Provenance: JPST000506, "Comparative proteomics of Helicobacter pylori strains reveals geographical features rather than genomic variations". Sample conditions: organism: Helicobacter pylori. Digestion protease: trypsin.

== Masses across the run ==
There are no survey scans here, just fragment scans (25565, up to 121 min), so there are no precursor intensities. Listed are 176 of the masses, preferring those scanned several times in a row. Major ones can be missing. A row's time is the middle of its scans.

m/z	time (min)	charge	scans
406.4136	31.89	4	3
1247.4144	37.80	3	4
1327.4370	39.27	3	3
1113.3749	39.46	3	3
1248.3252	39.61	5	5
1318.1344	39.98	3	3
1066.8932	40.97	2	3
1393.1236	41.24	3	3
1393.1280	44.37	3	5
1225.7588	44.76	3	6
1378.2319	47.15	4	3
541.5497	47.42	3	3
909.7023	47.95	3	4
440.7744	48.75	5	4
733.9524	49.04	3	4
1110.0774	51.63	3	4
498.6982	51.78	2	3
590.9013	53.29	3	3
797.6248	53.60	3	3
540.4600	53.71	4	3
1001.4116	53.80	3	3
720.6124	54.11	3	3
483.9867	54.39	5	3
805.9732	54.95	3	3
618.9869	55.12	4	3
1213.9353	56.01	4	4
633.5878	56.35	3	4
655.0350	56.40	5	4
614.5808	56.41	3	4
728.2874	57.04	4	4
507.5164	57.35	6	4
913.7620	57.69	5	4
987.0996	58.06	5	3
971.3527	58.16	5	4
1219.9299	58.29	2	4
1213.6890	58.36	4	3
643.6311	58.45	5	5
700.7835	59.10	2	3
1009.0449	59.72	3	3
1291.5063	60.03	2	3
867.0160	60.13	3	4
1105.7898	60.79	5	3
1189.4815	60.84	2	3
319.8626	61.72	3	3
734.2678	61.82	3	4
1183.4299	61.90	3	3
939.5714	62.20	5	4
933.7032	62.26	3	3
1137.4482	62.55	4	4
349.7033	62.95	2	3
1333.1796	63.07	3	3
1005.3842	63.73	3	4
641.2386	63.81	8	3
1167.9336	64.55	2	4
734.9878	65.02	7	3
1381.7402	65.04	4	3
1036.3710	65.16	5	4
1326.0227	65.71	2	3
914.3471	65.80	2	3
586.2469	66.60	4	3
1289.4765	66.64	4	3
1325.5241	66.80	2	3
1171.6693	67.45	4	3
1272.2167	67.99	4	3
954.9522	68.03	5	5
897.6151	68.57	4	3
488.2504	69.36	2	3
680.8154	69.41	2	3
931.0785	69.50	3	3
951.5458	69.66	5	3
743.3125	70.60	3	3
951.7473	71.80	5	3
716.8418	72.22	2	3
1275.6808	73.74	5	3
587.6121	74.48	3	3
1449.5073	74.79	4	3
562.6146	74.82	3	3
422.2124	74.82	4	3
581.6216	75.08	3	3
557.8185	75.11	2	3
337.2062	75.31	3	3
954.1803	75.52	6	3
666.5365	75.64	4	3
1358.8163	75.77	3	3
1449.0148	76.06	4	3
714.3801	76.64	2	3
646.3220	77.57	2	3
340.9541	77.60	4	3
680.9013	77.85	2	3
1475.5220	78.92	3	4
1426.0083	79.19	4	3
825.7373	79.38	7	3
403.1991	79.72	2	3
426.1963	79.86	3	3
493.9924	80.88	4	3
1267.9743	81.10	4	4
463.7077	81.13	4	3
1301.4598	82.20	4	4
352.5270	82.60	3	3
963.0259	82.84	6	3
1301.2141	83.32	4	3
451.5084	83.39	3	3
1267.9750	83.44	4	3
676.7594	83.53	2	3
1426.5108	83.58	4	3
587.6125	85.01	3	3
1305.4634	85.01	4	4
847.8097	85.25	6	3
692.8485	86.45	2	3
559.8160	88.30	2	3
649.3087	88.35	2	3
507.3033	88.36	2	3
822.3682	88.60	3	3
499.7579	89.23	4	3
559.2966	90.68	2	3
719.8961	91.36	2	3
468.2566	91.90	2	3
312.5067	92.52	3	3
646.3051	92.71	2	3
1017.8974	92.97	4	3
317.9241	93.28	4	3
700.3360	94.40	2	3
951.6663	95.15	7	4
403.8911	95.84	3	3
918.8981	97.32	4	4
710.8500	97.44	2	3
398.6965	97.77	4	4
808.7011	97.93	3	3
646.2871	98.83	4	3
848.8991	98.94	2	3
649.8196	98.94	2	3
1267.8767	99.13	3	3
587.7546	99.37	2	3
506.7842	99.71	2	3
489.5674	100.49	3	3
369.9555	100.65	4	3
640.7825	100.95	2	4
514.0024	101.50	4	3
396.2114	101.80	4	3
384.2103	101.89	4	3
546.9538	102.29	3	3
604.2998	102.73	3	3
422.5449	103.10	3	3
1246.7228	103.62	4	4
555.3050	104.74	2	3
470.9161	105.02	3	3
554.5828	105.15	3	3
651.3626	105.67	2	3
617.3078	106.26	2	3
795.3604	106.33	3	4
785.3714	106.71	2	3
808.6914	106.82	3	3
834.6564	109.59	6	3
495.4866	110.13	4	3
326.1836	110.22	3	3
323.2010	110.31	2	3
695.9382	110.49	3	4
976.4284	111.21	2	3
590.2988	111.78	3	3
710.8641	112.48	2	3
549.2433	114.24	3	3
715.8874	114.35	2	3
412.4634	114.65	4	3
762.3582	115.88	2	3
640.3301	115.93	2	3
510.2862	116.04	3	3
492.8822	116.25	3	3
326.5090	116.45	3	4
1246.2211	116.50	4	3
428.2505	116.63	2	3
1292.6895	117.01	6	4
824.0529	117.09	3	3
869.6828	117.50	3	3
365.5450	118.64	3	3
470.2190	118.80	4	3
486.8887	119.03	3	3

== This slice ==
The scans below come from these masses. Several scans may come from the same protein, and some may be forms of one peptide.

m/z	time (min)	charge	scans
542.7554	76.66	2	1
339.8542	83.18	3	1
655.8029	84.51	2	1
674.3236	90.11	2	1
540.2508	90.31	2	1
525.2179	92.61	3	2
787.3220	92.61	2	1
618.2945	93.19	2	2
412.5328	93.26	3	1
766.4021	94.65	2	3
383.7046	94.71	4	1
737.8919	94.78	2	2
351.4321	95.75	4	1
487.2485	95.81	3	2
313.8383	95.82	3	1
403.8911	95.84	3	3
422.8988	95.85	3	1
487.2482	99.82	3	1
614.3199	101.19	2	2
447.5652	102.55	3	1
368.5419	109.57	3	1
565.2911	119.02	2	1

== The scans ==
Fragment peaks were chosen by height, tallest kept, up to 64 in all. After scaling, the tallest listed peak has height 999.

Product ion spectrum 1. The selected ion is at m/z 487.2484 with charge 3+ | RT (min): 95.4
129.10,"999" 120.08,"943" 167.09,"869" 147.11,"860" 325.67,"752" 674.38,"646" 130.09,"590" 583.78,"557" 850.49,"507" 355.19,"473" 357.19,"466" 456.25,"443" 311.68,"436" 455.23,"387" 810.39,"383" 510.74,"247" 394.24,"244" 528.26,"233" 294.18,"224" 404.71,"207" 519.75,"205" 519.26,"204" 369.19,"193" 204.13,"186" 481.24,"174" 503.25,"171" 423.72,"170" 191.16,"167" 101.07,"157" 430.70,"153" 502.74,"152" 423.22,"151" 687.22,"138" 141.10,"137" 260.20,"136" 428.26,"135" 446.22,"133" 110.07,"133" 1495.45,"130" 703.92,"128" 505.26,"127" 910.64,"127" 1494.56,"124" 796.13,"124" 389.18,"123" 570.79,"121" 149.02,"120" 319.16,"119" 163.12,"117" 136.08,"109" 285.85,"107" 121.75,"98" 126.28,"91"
Top candidate: RAEVH(cam)SATEQFK
Conf.: 0.90
Other contenders: -
Source protein: NADH-quinone oxidoreductase subunit I (nuoI, O25858)
Marked peaks: y1-H2O 129.10; Imm-F 120.08; y1 147.11; b5(2+) 325.67; y1-NH3 130.09; b10(2+) 583.78; b3 357.19; b4 456.25; b8(2+) 455.23; y7 810.39; b9-H2O(2+) 510.74; y2 294.18; b7(2+) 404.71; b9(2+) 519.75; b6(2+) 369.19; p-H2O(3+) 481.24; y8(2+) M+1 503.25; Imm-Q 101.07; y8(2+) 502.74; a4 428.26; b8-H2O(2+) 446.22; Imm-H 110.07

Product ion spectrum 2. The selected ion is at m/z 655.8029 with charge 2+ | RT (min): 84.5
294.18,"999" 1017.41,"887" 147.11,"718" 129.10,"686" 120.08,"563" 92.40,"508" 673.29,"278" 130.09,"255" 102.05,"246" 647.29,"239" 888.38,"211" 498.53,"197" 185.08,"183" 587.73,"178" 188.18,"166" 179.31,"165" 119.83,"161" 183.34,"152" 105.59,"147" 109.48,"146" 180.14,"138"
Top candidate: ASERNDTNEFK
Conf.: 0.90
Other contenders: -
Source protein: a variant or close relative of 50S ribosomal protein L22 (HK440_03265, A0AAE7DU84)
Marked peaks: y2 294.18; b9 1017.41; y1 147.11; y1-H2O 129.10; Imm-F 120.08; b6 673.29; y1-NH3 130.09; Imm-E 102.05; p-NH3(2+) 647.29; b8 888.38

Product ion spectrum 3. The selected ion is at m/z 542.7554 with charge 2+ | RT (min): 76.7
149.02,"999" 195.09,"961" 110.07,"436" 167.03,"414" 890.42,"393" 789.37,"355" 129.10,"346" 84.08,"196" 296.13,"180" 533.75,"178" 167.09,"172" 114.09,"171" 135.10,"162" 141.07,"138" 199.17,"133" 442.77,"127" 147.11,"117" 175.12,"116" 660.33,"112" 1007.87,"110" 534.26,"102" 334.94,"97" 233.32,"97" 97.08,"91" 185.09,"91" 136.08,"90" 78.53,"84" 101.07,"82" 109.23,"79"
Top candidate: GHTELGEGER
Conf.: 0.90
Other contenders: -
Source protein: DUF1882 domain-containing protein (DB721_00815, A0A1A9H603)
Marked peaks: b2 195.09; Imm-H 110.07; y8 890.42; y7 789.37; b3 296.13; p-H2O(2+) 533.75; a2 167.09; y1 175.12; y6 660.33

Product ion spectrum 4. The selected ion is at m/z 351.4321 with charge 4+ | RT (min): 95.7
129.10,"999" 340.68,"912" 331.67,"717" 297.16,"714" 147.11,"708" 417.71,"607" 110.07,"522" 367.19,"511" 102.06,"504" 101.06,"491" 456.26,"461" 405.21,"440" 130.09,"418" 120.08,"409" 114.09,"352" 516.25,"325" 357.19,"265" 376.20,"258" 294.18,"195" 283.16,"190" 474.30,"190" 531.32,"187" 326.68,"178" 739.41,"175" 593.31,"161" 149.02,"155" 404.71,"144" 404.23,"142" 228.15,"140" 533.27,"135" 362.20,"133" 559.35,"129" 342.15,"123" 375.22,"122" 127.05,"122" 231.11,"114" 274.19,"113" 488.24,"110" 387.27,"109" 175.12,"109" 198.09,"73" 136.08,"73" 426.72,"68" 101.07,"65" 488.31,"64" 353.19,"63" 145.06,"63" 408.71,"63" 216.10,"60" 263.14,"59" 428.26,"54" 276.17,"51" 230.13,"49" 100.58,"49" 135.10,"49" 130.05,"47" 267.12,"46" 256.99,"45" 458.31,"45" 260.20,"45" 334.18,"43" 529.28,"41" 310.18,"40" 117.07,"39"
Against scan 1, the neutral mass is about 57.02 Da lighter. Recurring here: that scan's b3, b4, y1 and y2. Shifted by that mass, divided by the ion's charge: scan 1's b5(2+) to 297.16, b6(2+) to 340.68, b7(2+) to 376.20, b8(2+) to 426.72.
Top candidate: RAEVHSATEQFK
Conf.: 0.99
Other contenders: -
Source protein: NADH-quinone oxidoreductase subunit I (nuoI, O25858)
Marked peaks: y1-H2O 129.10; b6(2+) 340.68; b6-H2O(2+) 331.67; b5(2+) 297.16; y1 147.11; b8-H2O(2+) 417.71; Imm-H 110.07; b7-H2O(2+) 367.19; Imm-E 102.06; b4 456.26; y3-NH3 405.21; y1-NH3 130.09; Imm-F 120.08; b3 357.19; b7(2+) 376.20; y2 294.18; b5 593.31; y3-H2O 404.23; b2 228.15; y4-H2O 533.27; b8(2+) 426.72; Imm-Q 101.07; a4 428.26; y2-H2O 276.17

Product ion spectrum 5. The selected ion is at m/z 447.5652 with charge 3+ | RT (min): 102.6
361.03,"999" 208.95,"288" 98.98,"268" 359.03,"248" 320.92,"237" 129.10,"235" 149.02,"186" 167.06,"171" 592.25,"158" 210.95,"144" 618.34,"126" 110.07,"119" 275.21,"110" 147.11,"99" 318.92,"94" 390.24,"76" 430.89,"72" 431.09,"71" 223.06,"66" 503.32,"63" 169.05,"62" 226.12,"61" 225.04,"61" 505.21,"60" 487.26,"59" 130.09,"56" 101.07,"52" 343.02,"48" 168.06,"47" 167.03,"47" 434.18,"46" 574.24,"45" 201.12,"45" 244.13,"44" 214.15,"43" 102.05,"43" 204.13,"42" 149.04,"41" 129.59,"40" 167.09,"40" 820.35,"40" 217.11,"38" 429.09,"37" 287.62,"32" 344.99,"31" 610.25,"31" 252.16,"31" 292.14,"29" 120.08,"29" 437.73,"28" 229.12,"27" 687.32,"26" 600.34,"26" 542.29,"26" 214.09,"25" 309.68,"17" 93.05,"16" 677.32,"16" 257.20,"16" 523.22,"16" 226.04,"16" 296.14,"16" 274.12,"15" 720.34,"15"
Top candidate: EQHESLNLDKK
Conf.: 0.90
Other contenders: -
Source protein: a variant or close relative of Large ribosomal subunit protein bL9 (rplI, A0ABD7CBI0)
Marked peaks: y1-H2O 129.10; Imm-H 110.07; y2 275.21; y1 147.11; y3 390.24; y4 503.32; y1-NH3 130.09; Imm-Q 101.07; a1 102.05; y2-NH3(2+) 129.59; b7-H2O 820.35; y4(2+) 252.16; y5-NH3 600.34; y9(2+) 542.29; y2-H2O 257.20

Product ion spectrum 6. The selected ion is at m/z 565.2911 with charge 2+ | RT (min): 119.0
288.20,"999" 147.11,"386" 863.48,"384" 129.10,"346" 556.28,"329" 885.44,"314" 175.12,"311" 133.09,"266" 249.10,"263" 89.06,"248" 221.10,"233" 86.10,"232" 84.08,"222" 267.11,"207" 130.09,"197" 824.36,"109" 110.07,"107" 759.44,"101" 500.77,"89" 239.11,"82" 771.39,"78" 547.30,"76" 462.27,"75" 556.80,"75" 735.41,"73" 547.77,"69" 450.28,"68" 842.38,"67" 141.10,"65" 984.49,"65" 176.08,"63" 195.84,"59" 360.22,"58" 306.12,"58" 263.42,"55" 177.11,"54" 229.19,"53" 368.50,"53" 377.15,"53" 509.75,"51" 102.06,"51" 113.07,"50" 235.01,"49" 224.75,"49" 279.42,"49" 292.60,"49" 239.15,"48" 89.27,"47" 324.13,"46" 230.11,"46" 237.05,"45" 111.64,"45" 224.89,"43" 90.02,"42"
Top candidate: EHGAK(cam)FDLR
Conf.: 0.50
Other contenders: EHGAKFD(cam)LR (0.25)
The fragments leave the site open.
Source protein: Hydantoinase/oxoprolinase family protein (HGK51_03390, A0ABD7CCN3), if the peptide is right
Marked peaks (best match): y2 288.20; y7 863.48; p-H2O(2+) 556.28; y1 175.12; b2-H2O 249.10; Imm-L/I 86.10; b2 267.11; b7-H2O 824.36; Imm-H 110.07; y8(2+) 500.77; a2 239.11; y5 735.41; b7 842.38; b3-H2O 306.12; b4-H2O 377.15; a1 102.06; b3 324.13

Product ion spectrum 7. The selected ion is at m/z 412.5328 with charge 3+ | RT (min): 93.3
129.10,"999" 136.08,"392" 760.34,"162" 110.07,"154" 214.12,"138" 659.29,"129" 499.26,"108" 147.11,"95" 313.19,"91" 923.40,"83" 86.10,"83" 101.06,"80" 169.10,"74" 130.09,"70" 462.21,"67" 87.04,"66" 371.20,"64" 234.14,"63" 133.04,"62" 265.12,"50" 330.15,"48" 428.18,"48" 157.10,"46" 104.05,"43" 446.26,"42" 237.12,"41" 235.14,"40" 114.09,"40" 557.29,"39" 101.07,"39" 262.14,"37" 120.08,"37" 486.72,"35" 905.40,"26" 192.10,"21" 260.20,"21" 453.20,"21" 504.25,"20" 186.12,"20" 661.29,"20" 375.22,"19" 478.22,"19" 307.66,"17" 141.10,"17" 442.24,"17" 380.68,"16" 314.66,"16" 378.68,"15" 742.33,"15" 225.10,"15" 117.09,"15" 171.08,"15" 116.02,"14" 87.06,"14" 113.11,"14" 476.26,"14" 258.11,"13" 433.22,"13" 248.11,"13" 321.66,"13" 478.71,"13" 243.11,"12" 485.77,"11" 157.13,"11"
Top candidate: (cam)-VGVYTC(cam)GAHSK
Conf.: 0.85
Other contenders: -
Source protein: Cytosol aminopeptidase (pepA, O25294)
Marked peaks: a1 129.10; Imm-Y 136.08; y7 760.34; Imm-H 110.07; b2 214.12; y6 659.29; y5 499.26; y1 147.11; b3 313.19; y8 923.40; y1-NH3 130.09; y8(2+) 462.21; y3 371.20; y2 234.14; Imm-C(cam) 133.04; internal YT 265.12; y6(2+) 330.15; b1 157.10; internal YT-CO 237.12; y8-H2O 905.40; y8-H2O(2+) 453.20; a2 186.12; y4 442.24; y7(2+) 380.68; y7-H2O 742.33; internal HS 225.10; b4 476.26

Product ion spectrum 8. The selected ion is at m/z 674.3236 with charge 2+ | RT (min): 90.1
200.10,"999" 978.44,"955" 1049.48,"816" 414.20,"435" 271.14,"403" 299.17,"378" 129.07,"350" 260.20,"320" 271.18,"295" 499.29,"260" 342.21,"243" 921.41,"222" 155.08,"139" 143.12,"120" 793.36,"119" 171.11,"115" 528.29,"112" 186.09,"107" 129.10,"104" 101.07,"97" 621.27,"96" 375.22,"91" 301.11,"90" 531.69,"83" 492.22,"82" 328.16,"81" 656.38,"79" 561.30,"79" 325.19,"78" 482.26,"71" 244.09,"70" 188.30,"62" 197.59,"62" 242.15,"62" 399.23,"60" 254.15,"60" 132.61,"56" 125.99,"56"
Top candidate: GAAVAGGATAESEEK
Conf.: 0.99
Other contenders: -
Source protein: a variant or close relative of Large ribosomal subunit protein bL12 (rplL, P55834)
Marked peaks: b3 200.10; y10 978.44; y11 1049.48; b4 299.17; b2 129.07; a4 271.18; y9 921.41; internal AV-CO 143.12; y7 793.36; internal AV 171.11; internal AGG 186.09; y1-H2O 129.10; a2 101.07; y5 621.27; y4 492.22; internal AAV 242.15

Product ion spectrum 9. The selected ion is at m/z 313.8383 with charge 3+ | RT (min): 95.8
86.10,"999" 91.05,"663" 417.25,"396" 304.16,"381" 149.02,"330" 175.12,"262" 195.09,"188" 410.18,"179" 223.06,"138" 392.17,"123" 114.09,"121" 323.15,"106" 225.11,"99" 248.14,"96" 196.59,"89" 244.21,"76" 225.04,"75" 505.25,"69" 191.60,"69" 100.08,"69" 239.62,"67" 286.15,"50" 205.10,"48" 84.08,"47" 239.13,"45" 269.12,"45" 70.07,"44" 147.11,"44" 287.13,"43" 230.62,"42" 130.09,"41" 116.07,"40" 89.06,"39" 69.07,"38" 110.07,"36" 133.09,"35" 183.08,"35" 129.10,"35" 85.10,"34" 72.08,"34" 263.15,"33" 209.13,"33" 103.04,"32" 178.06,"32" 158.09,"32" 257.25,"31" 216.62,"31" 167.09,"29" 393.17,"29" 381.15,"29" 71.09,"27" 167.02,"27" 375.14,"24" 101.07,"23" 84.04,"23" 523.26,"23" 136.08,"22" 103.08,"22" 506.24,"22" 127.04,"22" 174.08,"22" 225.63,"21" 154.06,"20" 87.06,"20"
Top candidate: GHQSLIER
Conf.: 0.99
Other contenders: -
Source protein: Pantothenate synthetase (panC, A0A6F8E888)
Marked peaks: Imm-L/I 86.10; y3 417.25; y2 304.16; y1 175.12; b2 195.09; b4 410.18; b4-H2O 392.17; b3 323.15; b4-H2O(2+) 196.59; b5-H2O 505.25; y2-H2O 286.15; y2-NH3 287.13; Imm-H 110.07; y3(2+) 209.13; y1-NH3 158.09; a2 167.09; Imm-Q 101.07; Imm-E-H2O 84.04; b5 523.26

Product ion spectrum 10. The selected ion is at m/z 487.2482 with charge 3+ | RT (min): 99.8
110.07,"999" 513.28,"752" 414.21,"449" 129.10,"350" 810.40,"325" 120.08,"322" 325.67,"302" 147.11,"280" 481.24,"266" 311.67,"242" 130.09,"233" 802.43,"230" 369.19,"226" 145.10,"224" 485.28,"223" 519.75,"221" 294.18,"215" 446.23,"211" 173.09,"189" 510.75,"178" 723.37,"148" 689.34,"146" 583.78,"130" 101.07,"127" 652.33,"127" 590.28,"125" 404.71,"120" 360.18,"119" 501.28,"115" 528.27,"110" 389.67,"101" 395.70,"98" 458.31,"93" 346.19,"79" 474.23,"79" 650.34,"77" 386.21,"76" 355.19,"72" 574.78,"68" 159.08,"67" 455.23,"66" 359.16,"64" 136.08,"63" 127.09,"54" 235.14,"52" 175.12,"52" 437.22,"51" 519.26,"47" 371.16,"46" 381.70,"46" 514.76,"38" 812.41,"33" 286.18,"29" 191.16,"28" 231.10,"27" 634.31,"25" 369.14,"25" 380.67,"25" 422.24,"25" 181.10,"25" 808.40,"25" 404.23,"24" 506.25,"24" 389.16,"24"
The same precursor as scan 1, but 4 min later. A modification may sit on another residue here, which would move the fragments between the two sites. The peaks in common include scan 1's b6(2+), b7(2+), b8(2+), b9(2+), b10(2+), y1, y2 and y7.
Top candidate: (cam)-RAEVHSATEQFK
Conf.: 0.65
Other contenders: RAE(cam)VHSATEQFK (0.10)
The fragments leave the site open.
Source protein: NADH-quinone oxidoreductase subunit I (nuoI, O25858), if the peptide is right
Marked peaks (best match): Imm-H 110.07; b4 513.28; b3 414.21; y1-H2O 129.10; y7 810.40; Imm-F 120.08; b5(2+) 325.67; y1 147.11; p-H2O(3+) 481.24; y1-NH3 130.09; b6(2+) 369.19; internal AT-CO 145.10; a4 485.28; b9(2+) 519.75; y2 294.18; b8-H2O(2+) 446.23; internal AT 173.09; b9-H2O(2+) 510.75; y6 723.37; b10(2+) 583.78; Imm-Q 101.07; y5 652.33; b7(2+) 404.71; b6-H2O(2+) 360.18; b7-H2O(2+) 395.70; y8(2+) 474.23; b5 650.34; a3 386.21; b10-H2O(2+) 574.78; internal SA 159.08; b8(2+) 455.23; internal TEQ 359.16; y9-H2O(2+) 514.76; internal TE 231.10; y5-H2O 634.31; y3 422.24; b7 808.40

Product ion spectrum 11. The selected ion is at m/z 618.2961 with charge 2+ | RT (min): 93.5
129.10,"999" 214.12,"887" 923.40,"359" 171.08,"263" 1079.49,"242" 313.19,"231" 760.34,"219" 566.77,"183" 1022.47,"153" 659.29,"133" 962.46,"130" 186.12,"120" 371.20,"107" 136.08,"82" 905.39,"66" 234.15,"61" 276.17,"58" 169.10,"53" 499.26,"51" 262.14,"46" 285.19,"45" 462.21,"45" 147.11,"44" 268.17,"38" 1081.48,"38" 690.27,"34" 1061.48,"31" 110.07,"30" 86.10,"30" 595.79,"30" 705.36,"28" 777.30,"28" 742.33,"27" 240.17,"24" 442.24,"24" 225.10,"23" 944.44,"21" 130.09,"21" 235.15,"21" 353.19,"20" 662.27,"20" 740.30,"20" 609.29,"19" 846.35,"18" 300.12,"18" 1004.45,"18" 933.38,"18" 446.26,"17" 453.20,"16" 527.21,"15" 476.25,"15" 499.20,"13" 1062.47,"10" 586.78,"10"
Same neutral mass as scan 7, in a different charge state and at about the same time. Recurring here: scan 7's y2, y3, y4, y5, y6, y7, y8 and y8(2+).
Top candidate: (cam)-VGVYTC(cam)GAHSK
Conf.: 0.85
Other contenders: -
Source protein: Cytosol aminopeptidase (pepA, O25294)
Marked peaks: a1 129.10; b2 214.12; y8 923.40; y10 1079.49; b3 313.19; y7 760.34; y9 1022.47; y6 659.29; a2 186.12; y3 371.20; Imm-Y 136.08; y8-H2O 905.39; y2 234.15; y5 499.26; a3 285.19; y8(2+) 462.21; y1 147.11; y10-H2O 1061.48; Imm-H 110.07; y7-H2O 742.33; y4 442.24; internal HS 225.10; y1-NH3 130.09; y3-H2O 353.19; p-H2O(2+) 609.29; y8-H2O(2+) 453.20; b4 476.25; y10-NH3 1062.47

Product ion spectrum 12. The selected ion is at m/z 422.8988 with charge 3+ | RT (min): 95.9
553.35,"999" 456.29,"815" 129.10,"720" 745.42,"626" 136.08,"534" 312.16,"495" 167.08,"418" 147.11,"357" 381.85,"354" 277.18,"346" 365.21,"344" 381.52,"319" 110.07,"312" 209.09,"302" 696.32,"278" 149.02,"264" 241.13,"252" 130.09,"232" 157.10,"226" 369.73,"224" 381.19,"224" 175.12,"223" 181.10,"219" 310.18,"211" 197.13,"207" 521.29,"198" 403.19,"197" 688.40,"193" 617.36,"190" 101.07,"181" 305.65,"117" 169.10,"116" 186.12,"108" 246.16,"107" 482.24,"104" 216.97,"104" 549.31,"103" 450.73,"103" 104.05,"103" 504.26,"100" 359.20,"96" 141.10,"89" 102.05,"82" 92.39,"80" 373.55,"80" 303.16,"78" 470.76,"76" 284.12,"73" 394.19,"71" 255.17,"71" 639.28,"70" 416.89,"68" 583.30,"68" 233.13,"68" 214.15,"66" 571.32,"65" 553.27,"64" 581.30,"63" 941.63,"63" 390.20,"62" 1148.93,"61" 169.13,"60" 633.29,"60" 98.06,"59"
Top candidate: QPTSDK(cam)PPIAR
Conf.: 0.70
Other contenders: -
Source protein: tRNA 2-thiocytidine(32) synthetase TtcA (B0X69_00150, A0A4Y4XCN1), if the peptide is right
Marked peaks: y5 553.35; y4 456.29; y5(2+) 277.18; b2-NH3 209.09; y6(2+) 369.73; y1 175.12; y9(2+) 521.29; a1 101.07; y2 246.16; y8(2+) 470.76; p-H2O(3+) 416.89

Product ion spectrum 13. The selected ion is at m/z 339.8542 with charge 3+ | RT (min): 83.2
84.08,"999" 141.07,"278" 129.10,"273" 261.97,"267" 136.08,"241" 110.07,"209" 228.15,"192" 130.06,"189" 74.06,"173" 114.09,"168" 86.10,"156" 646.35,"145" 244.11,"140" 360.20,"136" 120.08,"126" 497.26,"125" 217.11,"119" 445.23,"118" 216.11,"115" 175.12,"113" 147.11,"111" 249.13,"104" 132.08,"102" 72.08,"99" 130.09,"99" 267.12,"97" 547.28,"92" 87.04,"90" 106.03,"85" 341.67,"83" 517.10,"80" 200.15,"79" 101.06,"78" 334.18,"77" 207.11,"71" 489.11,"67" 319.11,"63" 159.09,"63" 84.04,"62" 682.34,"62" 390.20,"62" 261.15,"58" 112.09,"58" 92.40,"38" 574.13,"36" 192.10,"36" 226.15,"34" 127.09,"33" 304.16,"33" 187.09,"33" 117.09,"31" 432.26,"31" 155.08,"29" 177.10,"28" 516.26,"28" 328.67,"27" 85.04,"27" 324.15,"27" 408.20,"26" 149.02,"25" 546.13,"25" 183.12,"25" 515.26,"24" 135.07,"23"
Top candidate: KGWVDREK
Conf.: 0.95
Other contenders: -
Source protein: ATP-binding protein (DB721_08495, A0A7Z6SR14)
Marked peaks: Imm-K-NH3 84.08; y1-H2O 129.10; y1(2+) 74.06; y5 646.35; y7(2+) 445.23; y1 147.11; Imm-V 72.08; y1-NH3 130.09; y4 547.28; p-NH3(3+) 334.18; Imm-W 159.09; Imm-E-H2O 84.04; Imm-R-NH3 112.09; y3 432.26; y6-NH3(2+) 408.20

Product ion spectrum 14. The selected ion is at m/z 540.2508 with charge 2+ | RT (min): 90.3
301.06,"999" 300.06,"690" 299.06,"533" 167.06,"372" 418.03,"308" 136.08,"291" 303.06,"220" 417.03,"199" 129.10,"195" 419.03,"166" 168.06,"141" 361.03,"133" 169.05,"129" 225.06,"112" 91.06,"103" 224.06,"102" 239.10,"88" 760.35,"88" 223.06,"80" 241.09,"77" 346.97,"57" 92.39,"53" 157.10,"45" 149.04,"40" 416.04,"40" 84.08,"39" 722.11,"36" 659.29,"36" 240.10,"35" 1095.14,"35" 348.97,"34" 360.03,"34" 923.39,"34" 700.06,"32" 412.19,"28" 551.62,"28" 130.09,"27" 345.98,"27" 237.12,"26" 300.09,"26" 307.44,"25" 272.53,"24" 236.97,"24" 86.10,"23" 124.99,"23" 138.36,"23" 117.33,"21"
Relative to scan 7, this peptide measures about 156.09 Da lighter. Recurring here: that scan's y6, y7 and y8. Moved by the same mass: scan 7's b3 to 157.10 (b2 here).
Top candidate: GVYTC(cam)GAHSK
Conf.: 0.55
Other contenders: -
Source protein: Cytosol aminopeptidase (pepA, O25294), if the peptide is right
Marked peaks: Imm-Y 136.08; a2 129.10; y7 760.35; b2 157.10; Imm-K-NH3 84.08; y6 659.29; y8 923.39; y1-NH3 130.09

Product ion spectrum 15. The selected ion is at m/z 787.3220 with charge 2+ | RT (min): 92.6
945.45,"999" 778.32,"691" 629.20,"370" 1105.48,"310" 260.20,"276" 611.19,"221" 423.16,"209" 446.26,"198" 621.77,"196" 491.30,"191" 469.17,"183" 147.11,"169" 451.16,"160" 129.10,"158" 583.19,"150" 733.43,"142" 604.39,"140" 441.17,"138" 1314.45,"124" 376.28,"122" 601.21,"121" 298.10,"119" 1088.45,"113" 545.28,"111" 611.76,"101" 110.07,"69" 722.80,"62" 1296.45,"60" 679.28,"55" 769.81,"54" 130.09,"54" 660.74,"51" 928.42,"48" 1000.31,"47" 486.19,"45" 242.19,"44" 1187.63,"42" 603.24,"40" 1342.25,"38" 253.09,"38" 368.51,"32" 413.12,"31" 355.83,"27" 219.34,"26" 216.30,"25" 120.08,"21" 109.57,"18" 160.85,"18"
Top candidate: ESDHC(cam)PNC(cam)QGELK
Conf.: 0.99
Other contenders: -
Source protein: a variant or close relative of Proline--tRNA ligase (proS, P56124)
Marked peaks: y8 945.45; p-H2O(2+) 778.32; b5 629.20; y9 1105.48; y2 260.20; b5-H2O 611.19; y4 446.26; y10(2+) 621.77; b4 469.17; y1 147.11; b4-H2O 451.16; y1-H2O 129.10; a4 441.17; b11 1314.45; a5 601.21; internal HC(cam) 298.10; y9-NH3 1088.45; Imm-H 110.07; y12(2+) 722.80; b11-H2O 1296.45; y11(2+) 679.28; y1-NH3 130.09; y8-NH3 928.42; b8 1000.31; y2-H2O 242.19; internal DH 253.09; internal DHC(cam) 413.12

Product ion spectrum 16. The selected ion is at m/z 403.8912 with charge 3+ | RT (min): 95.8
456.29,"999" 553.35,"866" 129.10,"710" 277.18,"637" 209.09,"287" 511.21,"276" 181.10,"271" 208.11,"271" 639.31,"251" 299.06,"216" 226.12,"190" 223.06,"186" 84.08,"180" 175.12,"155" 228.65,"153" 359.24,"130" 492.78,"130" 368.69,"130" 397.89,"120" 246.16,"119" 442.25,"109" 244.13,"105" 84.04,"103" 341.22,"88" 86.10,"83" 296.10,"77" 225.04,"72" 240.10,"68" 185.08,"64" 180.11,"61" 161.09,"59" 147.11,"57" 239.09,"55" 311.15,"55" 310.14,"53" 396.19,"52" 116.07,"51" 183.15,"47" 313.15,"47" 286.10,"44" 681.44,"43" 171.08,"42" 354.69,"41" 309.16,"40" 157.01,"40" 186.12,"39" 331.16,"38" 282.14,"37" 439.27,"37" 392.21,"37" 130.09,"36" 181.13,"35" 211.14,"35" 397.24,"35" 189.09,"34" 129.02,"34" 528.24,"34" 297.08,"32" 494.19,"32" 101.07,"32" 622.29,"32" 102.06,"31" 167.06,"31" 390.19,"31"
Top candidate: QPTSDKPPIAR
Conf.: 0.99
Other contenders: -
Source protein: tRNA 2-thiocytidine(32) synthetase TtcA (B0X69_00150, A0A4Y4XCN1)
Marked peaks: y4 456.29; y5 553.35; y5(2+) 277.18; b2-NH3 209.09; b5-H2O 511.21; b2-H2O 208.11; b6-H2O 639.31; b2 226.12; Imm-K-NH3 84.08; y1 175.12; y4(2+) 228.65; y3 359.24; y9(2+) 492.78; b7-H2O(2+) 368.69; p-H2O(3+) 397.89; y2 246.16; y8(2+) 442.25; internal DK 244.13; Imm-Q-NH3 84.04; y6(2+) 341.22; Imm-L/I 86.10; internal TS-CO 161.09; b3-NH3 310.14; b4-H2O 396.19; internal PI-CO 183.15; internal SDK-H2O 313.15; y6 681.44; internal TS-H2O 171.08; b3-H2O 309.16; internal SDK 331.16; y4-NH3 439.27; internal PI 211.14; internal TS 189.09; a1 101.07

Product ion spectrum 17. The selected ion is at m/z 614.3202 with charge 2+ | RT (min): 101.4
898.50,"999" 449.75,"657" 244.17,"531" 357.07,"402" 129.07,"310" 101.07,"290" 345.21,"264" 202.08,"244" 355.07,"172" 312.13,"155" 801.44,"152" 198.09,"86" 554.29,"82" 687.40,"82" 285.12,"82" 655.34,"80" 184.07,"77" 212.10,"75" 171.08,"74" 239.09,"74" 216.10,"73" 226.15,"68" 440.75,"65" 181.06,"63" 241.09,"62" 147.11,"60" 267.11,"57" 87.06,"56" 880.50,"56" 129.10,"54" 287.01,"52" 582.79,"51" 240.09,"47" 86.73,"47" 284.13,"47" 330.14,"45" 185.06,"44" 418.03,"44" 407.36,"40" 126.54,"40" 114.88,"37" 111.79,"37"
Top candidate: GAPNSNTQITPK
Conf.: 0.95
Other contenders: -
Source protein: a variant or close relative of Beta-lactamase (HG562_03760, A0AAE7P6S6)
Marked peaks: y2 244.17; b2 129.07; a2 101.07; y3 345.21; y7 801.44; y6 687.40; y2-H2O 226.15; y1 147.11; Imm-N 87.06; y1-H2O 129.10

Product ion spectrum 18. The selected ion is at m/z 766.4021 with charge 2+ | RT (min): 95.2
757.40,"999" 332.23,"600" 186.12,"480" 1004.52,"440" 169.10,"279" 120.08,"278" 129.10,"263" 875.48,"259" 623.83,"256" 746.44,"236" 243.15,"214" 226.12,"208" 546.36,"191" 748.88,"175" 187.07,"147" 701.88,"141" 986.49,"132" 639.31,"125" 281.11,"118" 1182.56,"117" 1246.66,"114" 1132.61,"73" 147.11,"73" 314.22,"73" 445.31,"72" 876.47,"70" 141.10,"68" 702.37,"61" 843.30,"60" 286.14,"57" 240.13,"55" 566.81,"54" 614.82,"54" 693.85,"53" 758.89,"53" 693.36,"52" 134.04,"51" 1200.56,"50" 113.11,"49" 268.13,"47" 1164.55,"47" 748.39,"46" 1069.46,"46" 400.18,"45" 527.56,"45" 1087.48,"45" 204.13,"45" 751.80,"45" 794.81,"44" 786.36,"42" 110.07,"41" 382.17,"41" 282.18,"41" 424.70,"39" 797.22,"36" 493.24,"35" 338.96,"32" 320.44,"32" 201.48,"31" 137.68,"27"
Top candidate: EGVNKEEAETIK(cam)K
Conf.: 0.70
Other contenders: -
Source protein: Large ribosomal subunit protein bL12 (rplL, P55834), if the peptide is right
Marked peaks: p-H2O(2+) 757.40; y2 332.23; y8 1004.52; y1-H2O 129.10; y7 875.48; y10(2+) 623.83; y6 746.44; internal NK 243.15; y4 546.36; b2 187.07; y12(2+) 701.88; b6-H2O 639.31; b11-H2O 1182.56; y10 1246.66; y9 1132.61; y1 147.11; y2-H2O 314.22; y3 445.31; b3 286.14; y9(2+) 566.81; y10-H2O(2+) 614.82; b12(2+) 693.36; b11 1200.56; b3-H2O 268.13; b10-H2O 1069.46; b4 400.18; b10 1087.48; b7 786.36; b4-H2O 382.17

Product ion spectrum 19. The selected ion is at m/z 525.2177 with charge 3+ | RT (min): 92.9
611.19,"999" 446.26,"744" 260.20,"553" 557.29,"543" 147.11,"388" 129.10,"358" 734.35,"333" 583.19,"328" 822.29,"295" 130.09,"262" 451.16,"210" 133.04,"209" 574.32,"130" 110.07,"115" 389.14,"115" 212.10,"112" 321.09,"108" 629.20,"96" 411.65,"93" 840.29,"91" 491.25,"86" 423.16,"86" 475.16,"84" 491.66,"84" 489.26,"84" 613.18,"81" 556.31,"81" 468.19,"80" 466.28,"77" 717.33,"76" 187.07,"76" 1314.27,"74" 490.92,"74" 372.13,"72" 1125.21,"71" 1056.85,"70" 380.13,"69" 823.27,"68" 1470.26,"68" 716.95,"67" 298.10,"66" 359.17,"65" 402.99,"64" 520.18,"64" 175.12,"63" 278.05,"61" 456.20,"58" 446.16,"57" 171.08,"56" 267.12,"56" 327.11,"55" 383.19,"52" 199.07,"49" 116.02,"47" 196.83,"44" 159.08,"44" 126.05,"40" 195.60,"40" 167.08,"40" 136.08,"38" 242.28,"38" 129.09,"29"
The same neutral mass as scan 15, in a different charge state and at about the same time. The peaks in common include scan 15's b5, y1, y2 and y4.
Top candidate: ESDHC(cam)PNC(cam)QGELK
Conf.: 0.99
Other contenders: -
Source protein: a variant or close relative of Proline--tRNA ligase (proS, P56124)
Marked peaks: b5-H2O 611.19; y4 446.26; y2 260.20; y5-NH3 557.29; y1 147.11; y1-H2O 129.10; y6 734.35; b7-H2O 822.29; y1-NH3 130.09; b4-H2O 451.16; Imm-C(cam) 133.04; y5 574.32; Imm-H 110.07; internal PN 212.10; b5 629.20; b7-H2O(2+) 411.65; b7 840.29; b8-H2O(2+) 491.66; y5-H2O 556.31; y6-NH3 717.33; internal GE 187.07; internal C(cam)PN 372.13; b7-NH3 823.27; y6-NH3(2+) 359.17; b2-H2O 199.07; internal GE-CO 159.08

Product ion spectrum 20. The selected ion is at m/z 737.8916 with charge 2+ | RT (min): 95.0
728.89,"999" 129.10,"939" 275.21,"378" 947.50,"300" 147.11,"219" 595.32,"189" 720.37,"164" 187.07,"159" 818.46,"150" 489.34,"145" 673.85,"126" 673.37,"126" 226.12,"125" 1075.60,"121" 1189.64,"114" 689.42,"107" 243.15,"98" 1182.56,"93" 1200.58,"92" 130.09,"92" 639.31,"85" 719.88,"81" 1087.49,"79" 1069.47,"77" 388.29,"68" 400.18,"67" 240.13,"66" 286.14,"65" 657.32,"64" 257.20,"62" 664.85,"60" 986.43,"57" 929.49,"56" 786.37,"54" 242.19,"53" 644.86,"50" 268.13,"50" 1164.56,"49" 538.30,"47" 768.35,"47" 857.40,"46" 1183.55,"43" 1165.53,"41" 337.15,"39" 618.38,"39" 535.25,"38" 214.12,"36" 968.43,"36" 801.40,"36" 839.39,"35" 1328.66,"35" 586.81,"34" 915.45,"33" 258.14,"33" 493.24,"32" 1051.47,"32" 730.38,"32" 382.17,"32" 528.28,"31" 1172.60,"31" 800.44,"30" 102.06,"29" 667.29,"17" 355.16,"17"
Top candidate: EGVNKEEAETIKK
Conf.: 0.99
Other contenders: -
Source protein: Large ribosomal subunit protein bL12 (rplL, P55834)
Marked peaks: p-H2O(2+) 728.89; y1-H2O 129.10; y2 275.21; y8 947.50; y1 147.11; y10(2+) 595.32; b2 187.07; y7 818.46; y4 489.34; y12(2+) 673.37; y9 1075.60; y10 1189.64; y6 689.42; internal NK 243.15; b11-H2O 1182.56; b11 1200.58; y1-NH3 130.09; b6-H2O 639.31; b10 1087.49; b10-H2O 1069.47; y3 388.29; b4 400.18; b3 286.14; b6 657.32; y2-H2O 257.20; b9 986.43; y8-H2O 929.49; b7 786.37; internal IK 242.19; y11(2+) 644.86; b3-H2O 268.13; y9(2+) 538.30; b7-H2O 768.35; b8 857.40; b11-NH3 1183.55; y5 618.38; b10-H2O(2+) 535.25; internal VN 214.12; b9-H2O 968.43; b8-H2O 839.39; b12 1328.66; y10-NH3(2+) 586.81; a3 258.14; b4-H2O 382.17; b5 528.28; y7-H2O 800.44; a1 102.06

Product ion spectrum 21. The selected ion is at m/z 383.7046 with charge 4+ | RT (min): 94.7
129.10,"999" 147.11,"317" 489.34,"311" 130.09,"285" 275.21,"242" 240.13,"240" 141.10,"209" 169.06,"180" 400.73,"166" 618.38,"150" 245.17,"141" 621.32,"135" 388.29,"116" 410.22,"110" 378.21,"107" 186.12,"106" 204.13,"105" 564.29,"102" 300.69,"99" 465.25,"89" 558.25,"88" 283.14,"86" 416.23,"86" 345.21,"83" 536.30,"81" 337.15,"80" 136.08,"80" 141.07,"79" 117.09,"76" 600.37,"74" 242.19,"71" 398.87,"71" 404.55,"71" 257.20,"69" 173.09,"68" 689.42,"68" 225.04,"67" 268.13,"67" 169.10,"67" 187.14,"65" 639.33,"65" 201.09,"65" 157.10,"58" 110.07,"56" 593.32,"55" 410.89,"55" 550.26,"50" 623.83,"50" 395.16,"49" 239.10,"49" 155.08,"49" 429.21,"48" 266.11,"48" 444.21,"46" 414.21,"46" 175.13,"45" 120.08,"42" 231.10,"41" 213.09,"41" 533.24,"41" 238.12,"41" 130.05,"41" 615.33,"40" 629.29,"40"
Top candidate: EGVNK(cam)EEAETIKK
Conf.: 0.30
Other contenders: EGVNKE(cam)EAETIKK (0.20); EGVNKEE(cam)AETIKK (0.20)
The fragments leave the site open.
Source protein: Large ribosomal subunit protein bL12 (rplL, P55834), if the peptide is right
Marked peaks (best match): y1-H2O 129.10; y1 147.11; y4 489.34; y1-NH3 130.09; y2 275.21; b2-H2O 169.06; y7-H2O(2+) 400.73; y5 618.38; y4(2+) 245.17; y3 388.29; y9(3+) 378.21; y5-H2O(2+) 300.69; y8-H2O(2+) 465.25; internal NK(cam)EE 558.25; y10(3+) 416.23; y6(2+) 345.21; y5-H2O 600.37; y2-H2O 257.20; y6 689.42; b3-H2O 268.13; y10(2+) 623.83; internal NK(cam)E 429.21; internal K(cam)EE 444.21; y10-NH3(2+) 615.33

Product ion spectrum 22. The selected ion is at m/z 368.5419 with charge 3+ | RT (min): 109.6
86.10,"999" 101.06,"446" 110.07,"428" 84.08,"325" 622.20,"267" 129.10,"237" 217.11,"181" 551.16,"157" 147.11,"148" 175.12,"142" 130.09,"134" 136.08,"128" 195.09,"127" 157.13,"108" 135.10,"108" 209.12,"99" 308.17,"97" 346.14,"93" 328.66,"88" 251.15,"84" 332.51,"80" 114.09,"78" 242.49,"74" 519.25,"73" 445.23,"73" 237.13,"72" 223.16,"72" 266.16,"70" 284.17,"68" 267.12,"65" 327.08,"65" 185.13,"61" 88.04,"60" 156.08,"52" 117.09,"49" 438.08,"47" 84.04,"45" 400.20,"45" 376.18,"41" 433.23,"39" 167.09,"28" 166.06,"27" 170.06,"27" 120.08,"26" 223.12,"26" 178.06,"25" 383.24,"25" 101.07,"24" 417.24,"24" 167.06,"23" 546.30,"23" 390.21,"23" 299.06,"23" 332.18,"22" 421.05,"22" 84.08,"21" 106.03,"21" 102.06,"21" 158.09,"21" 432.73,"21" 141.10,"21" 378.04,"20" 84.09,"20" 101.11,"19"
Top candidate: GHLHLYVHK
Conf.: 0.99
Other contenders: -
Source protein: DUF1882 domain-containing protein (DB721_00815, A0A1A9H603)
Marked peaks: Imm-L/I 86.10; Imm-H 110.07; Imm-K-NH3 84.08; y1-H2O 129.10; y1 147.11; y1-NH3 130.09; Imm-Y 136.08; b2 195.09; b3 308.17; b4 445.23; y2-H2O 266.16; y2 284.17; internal YVH 400.20; a2 167.09; b4(2+) 223.12; y3 383.24; a4 417.24; y4 546.30; y6-NH3(2+) 390.21; Imm-K 101.11

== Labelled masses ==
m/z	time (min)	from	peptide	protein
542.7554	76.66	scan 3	GHTELGEGER	DUF1882 domain-containing protein (A0A1A9H603)
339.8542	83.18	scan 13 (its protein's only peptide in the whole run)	KGWVDREK	ATP-binding protein (A0A7Z6SR14) (rests on one peptide)
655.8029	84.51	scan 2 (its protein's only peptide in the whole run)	ASERNDTNEFK	a variant or close relative of 50S ribosomal protein L22 (A0AAE7DU84) (rests on one peptide)
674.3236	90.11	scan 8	GAAVAGGATAESEEK	a variant or close relative of rplL
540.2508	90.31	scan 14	GVYTC(cam)GAHSK (uncertain)	pepA, if the peptide is right
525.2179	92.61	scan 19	ESDHC(cam)PNC(cam)QGELK	a variant or close relative of proS
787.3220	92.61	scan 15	ESDHC(cam)PNC(cam)QGELK	a variant or close relative of proS
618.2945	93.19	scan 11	(cam)-VGVYTC(cam)GAHSK	pepA
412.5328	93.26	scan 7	(cam)-VGVYTC(cam)GAHSK	pepA
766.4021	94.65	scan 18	EGVNKEEAETIK(cam)K (uncertain)	rplL, if the peptide is right
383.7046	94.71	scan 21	EGVNK(cam)EEAETIKK (only a guess)	rplL, if the peptide is right
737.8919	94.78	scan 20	EGVNKEEAETIKK	rplL
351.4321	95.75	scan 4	RAEVHSATEQFK	nuoI
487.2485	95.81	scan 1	RAEVH(cam)SATEQFK	nuoI
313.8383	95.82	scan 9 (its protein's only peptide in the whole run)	GHQSLIER	panC (rests on one peptide)
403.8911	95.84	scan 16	QPTSDKPPIAR	tRNA 2-thiocytidine(32) synthetase TtcA (A0A4Y4XCN1)
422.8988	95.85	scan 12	QPTSDK(cam)PPIAR (uncertain)	tRNA 2-thiocytidine(32) synthetase TtcA (A0A4Y4XCN1), if the peptide is right
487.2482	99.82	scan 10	(cam)-RAEVHSATEQFK (uncertain)	nuoI, if the peptide is right
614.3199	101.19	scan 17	GAPNSNTQITPK	a variant or close relative of Beta-lactamase (A0AAE7P6S6)
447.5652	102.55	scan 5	EQHESLNLDKK	a variant or close relative of rplI
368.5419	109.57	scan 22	GHLHLYVHK	DUF1882 domain-containing protein (A0A1A9H603)
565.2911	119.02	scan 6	EHGAK(cam)FDLR (uncertain)	Hydantoinase/oxoprolinase family protein (A0ABD7CCN3), if the peptide is right

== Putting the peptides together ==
- Scans 3 and 22: 2 peptides of DUF1882 domain-containing protein (DB721_00815, A0A1A9H603). These scans cover residues 111-129 of its 180 residues.
- Scans 8 and 20: 2 peptides of Large ribosomal subunit protein bL12 (rplL, P55834) or of its close relatives. Scans 18 and 21 may belong here too.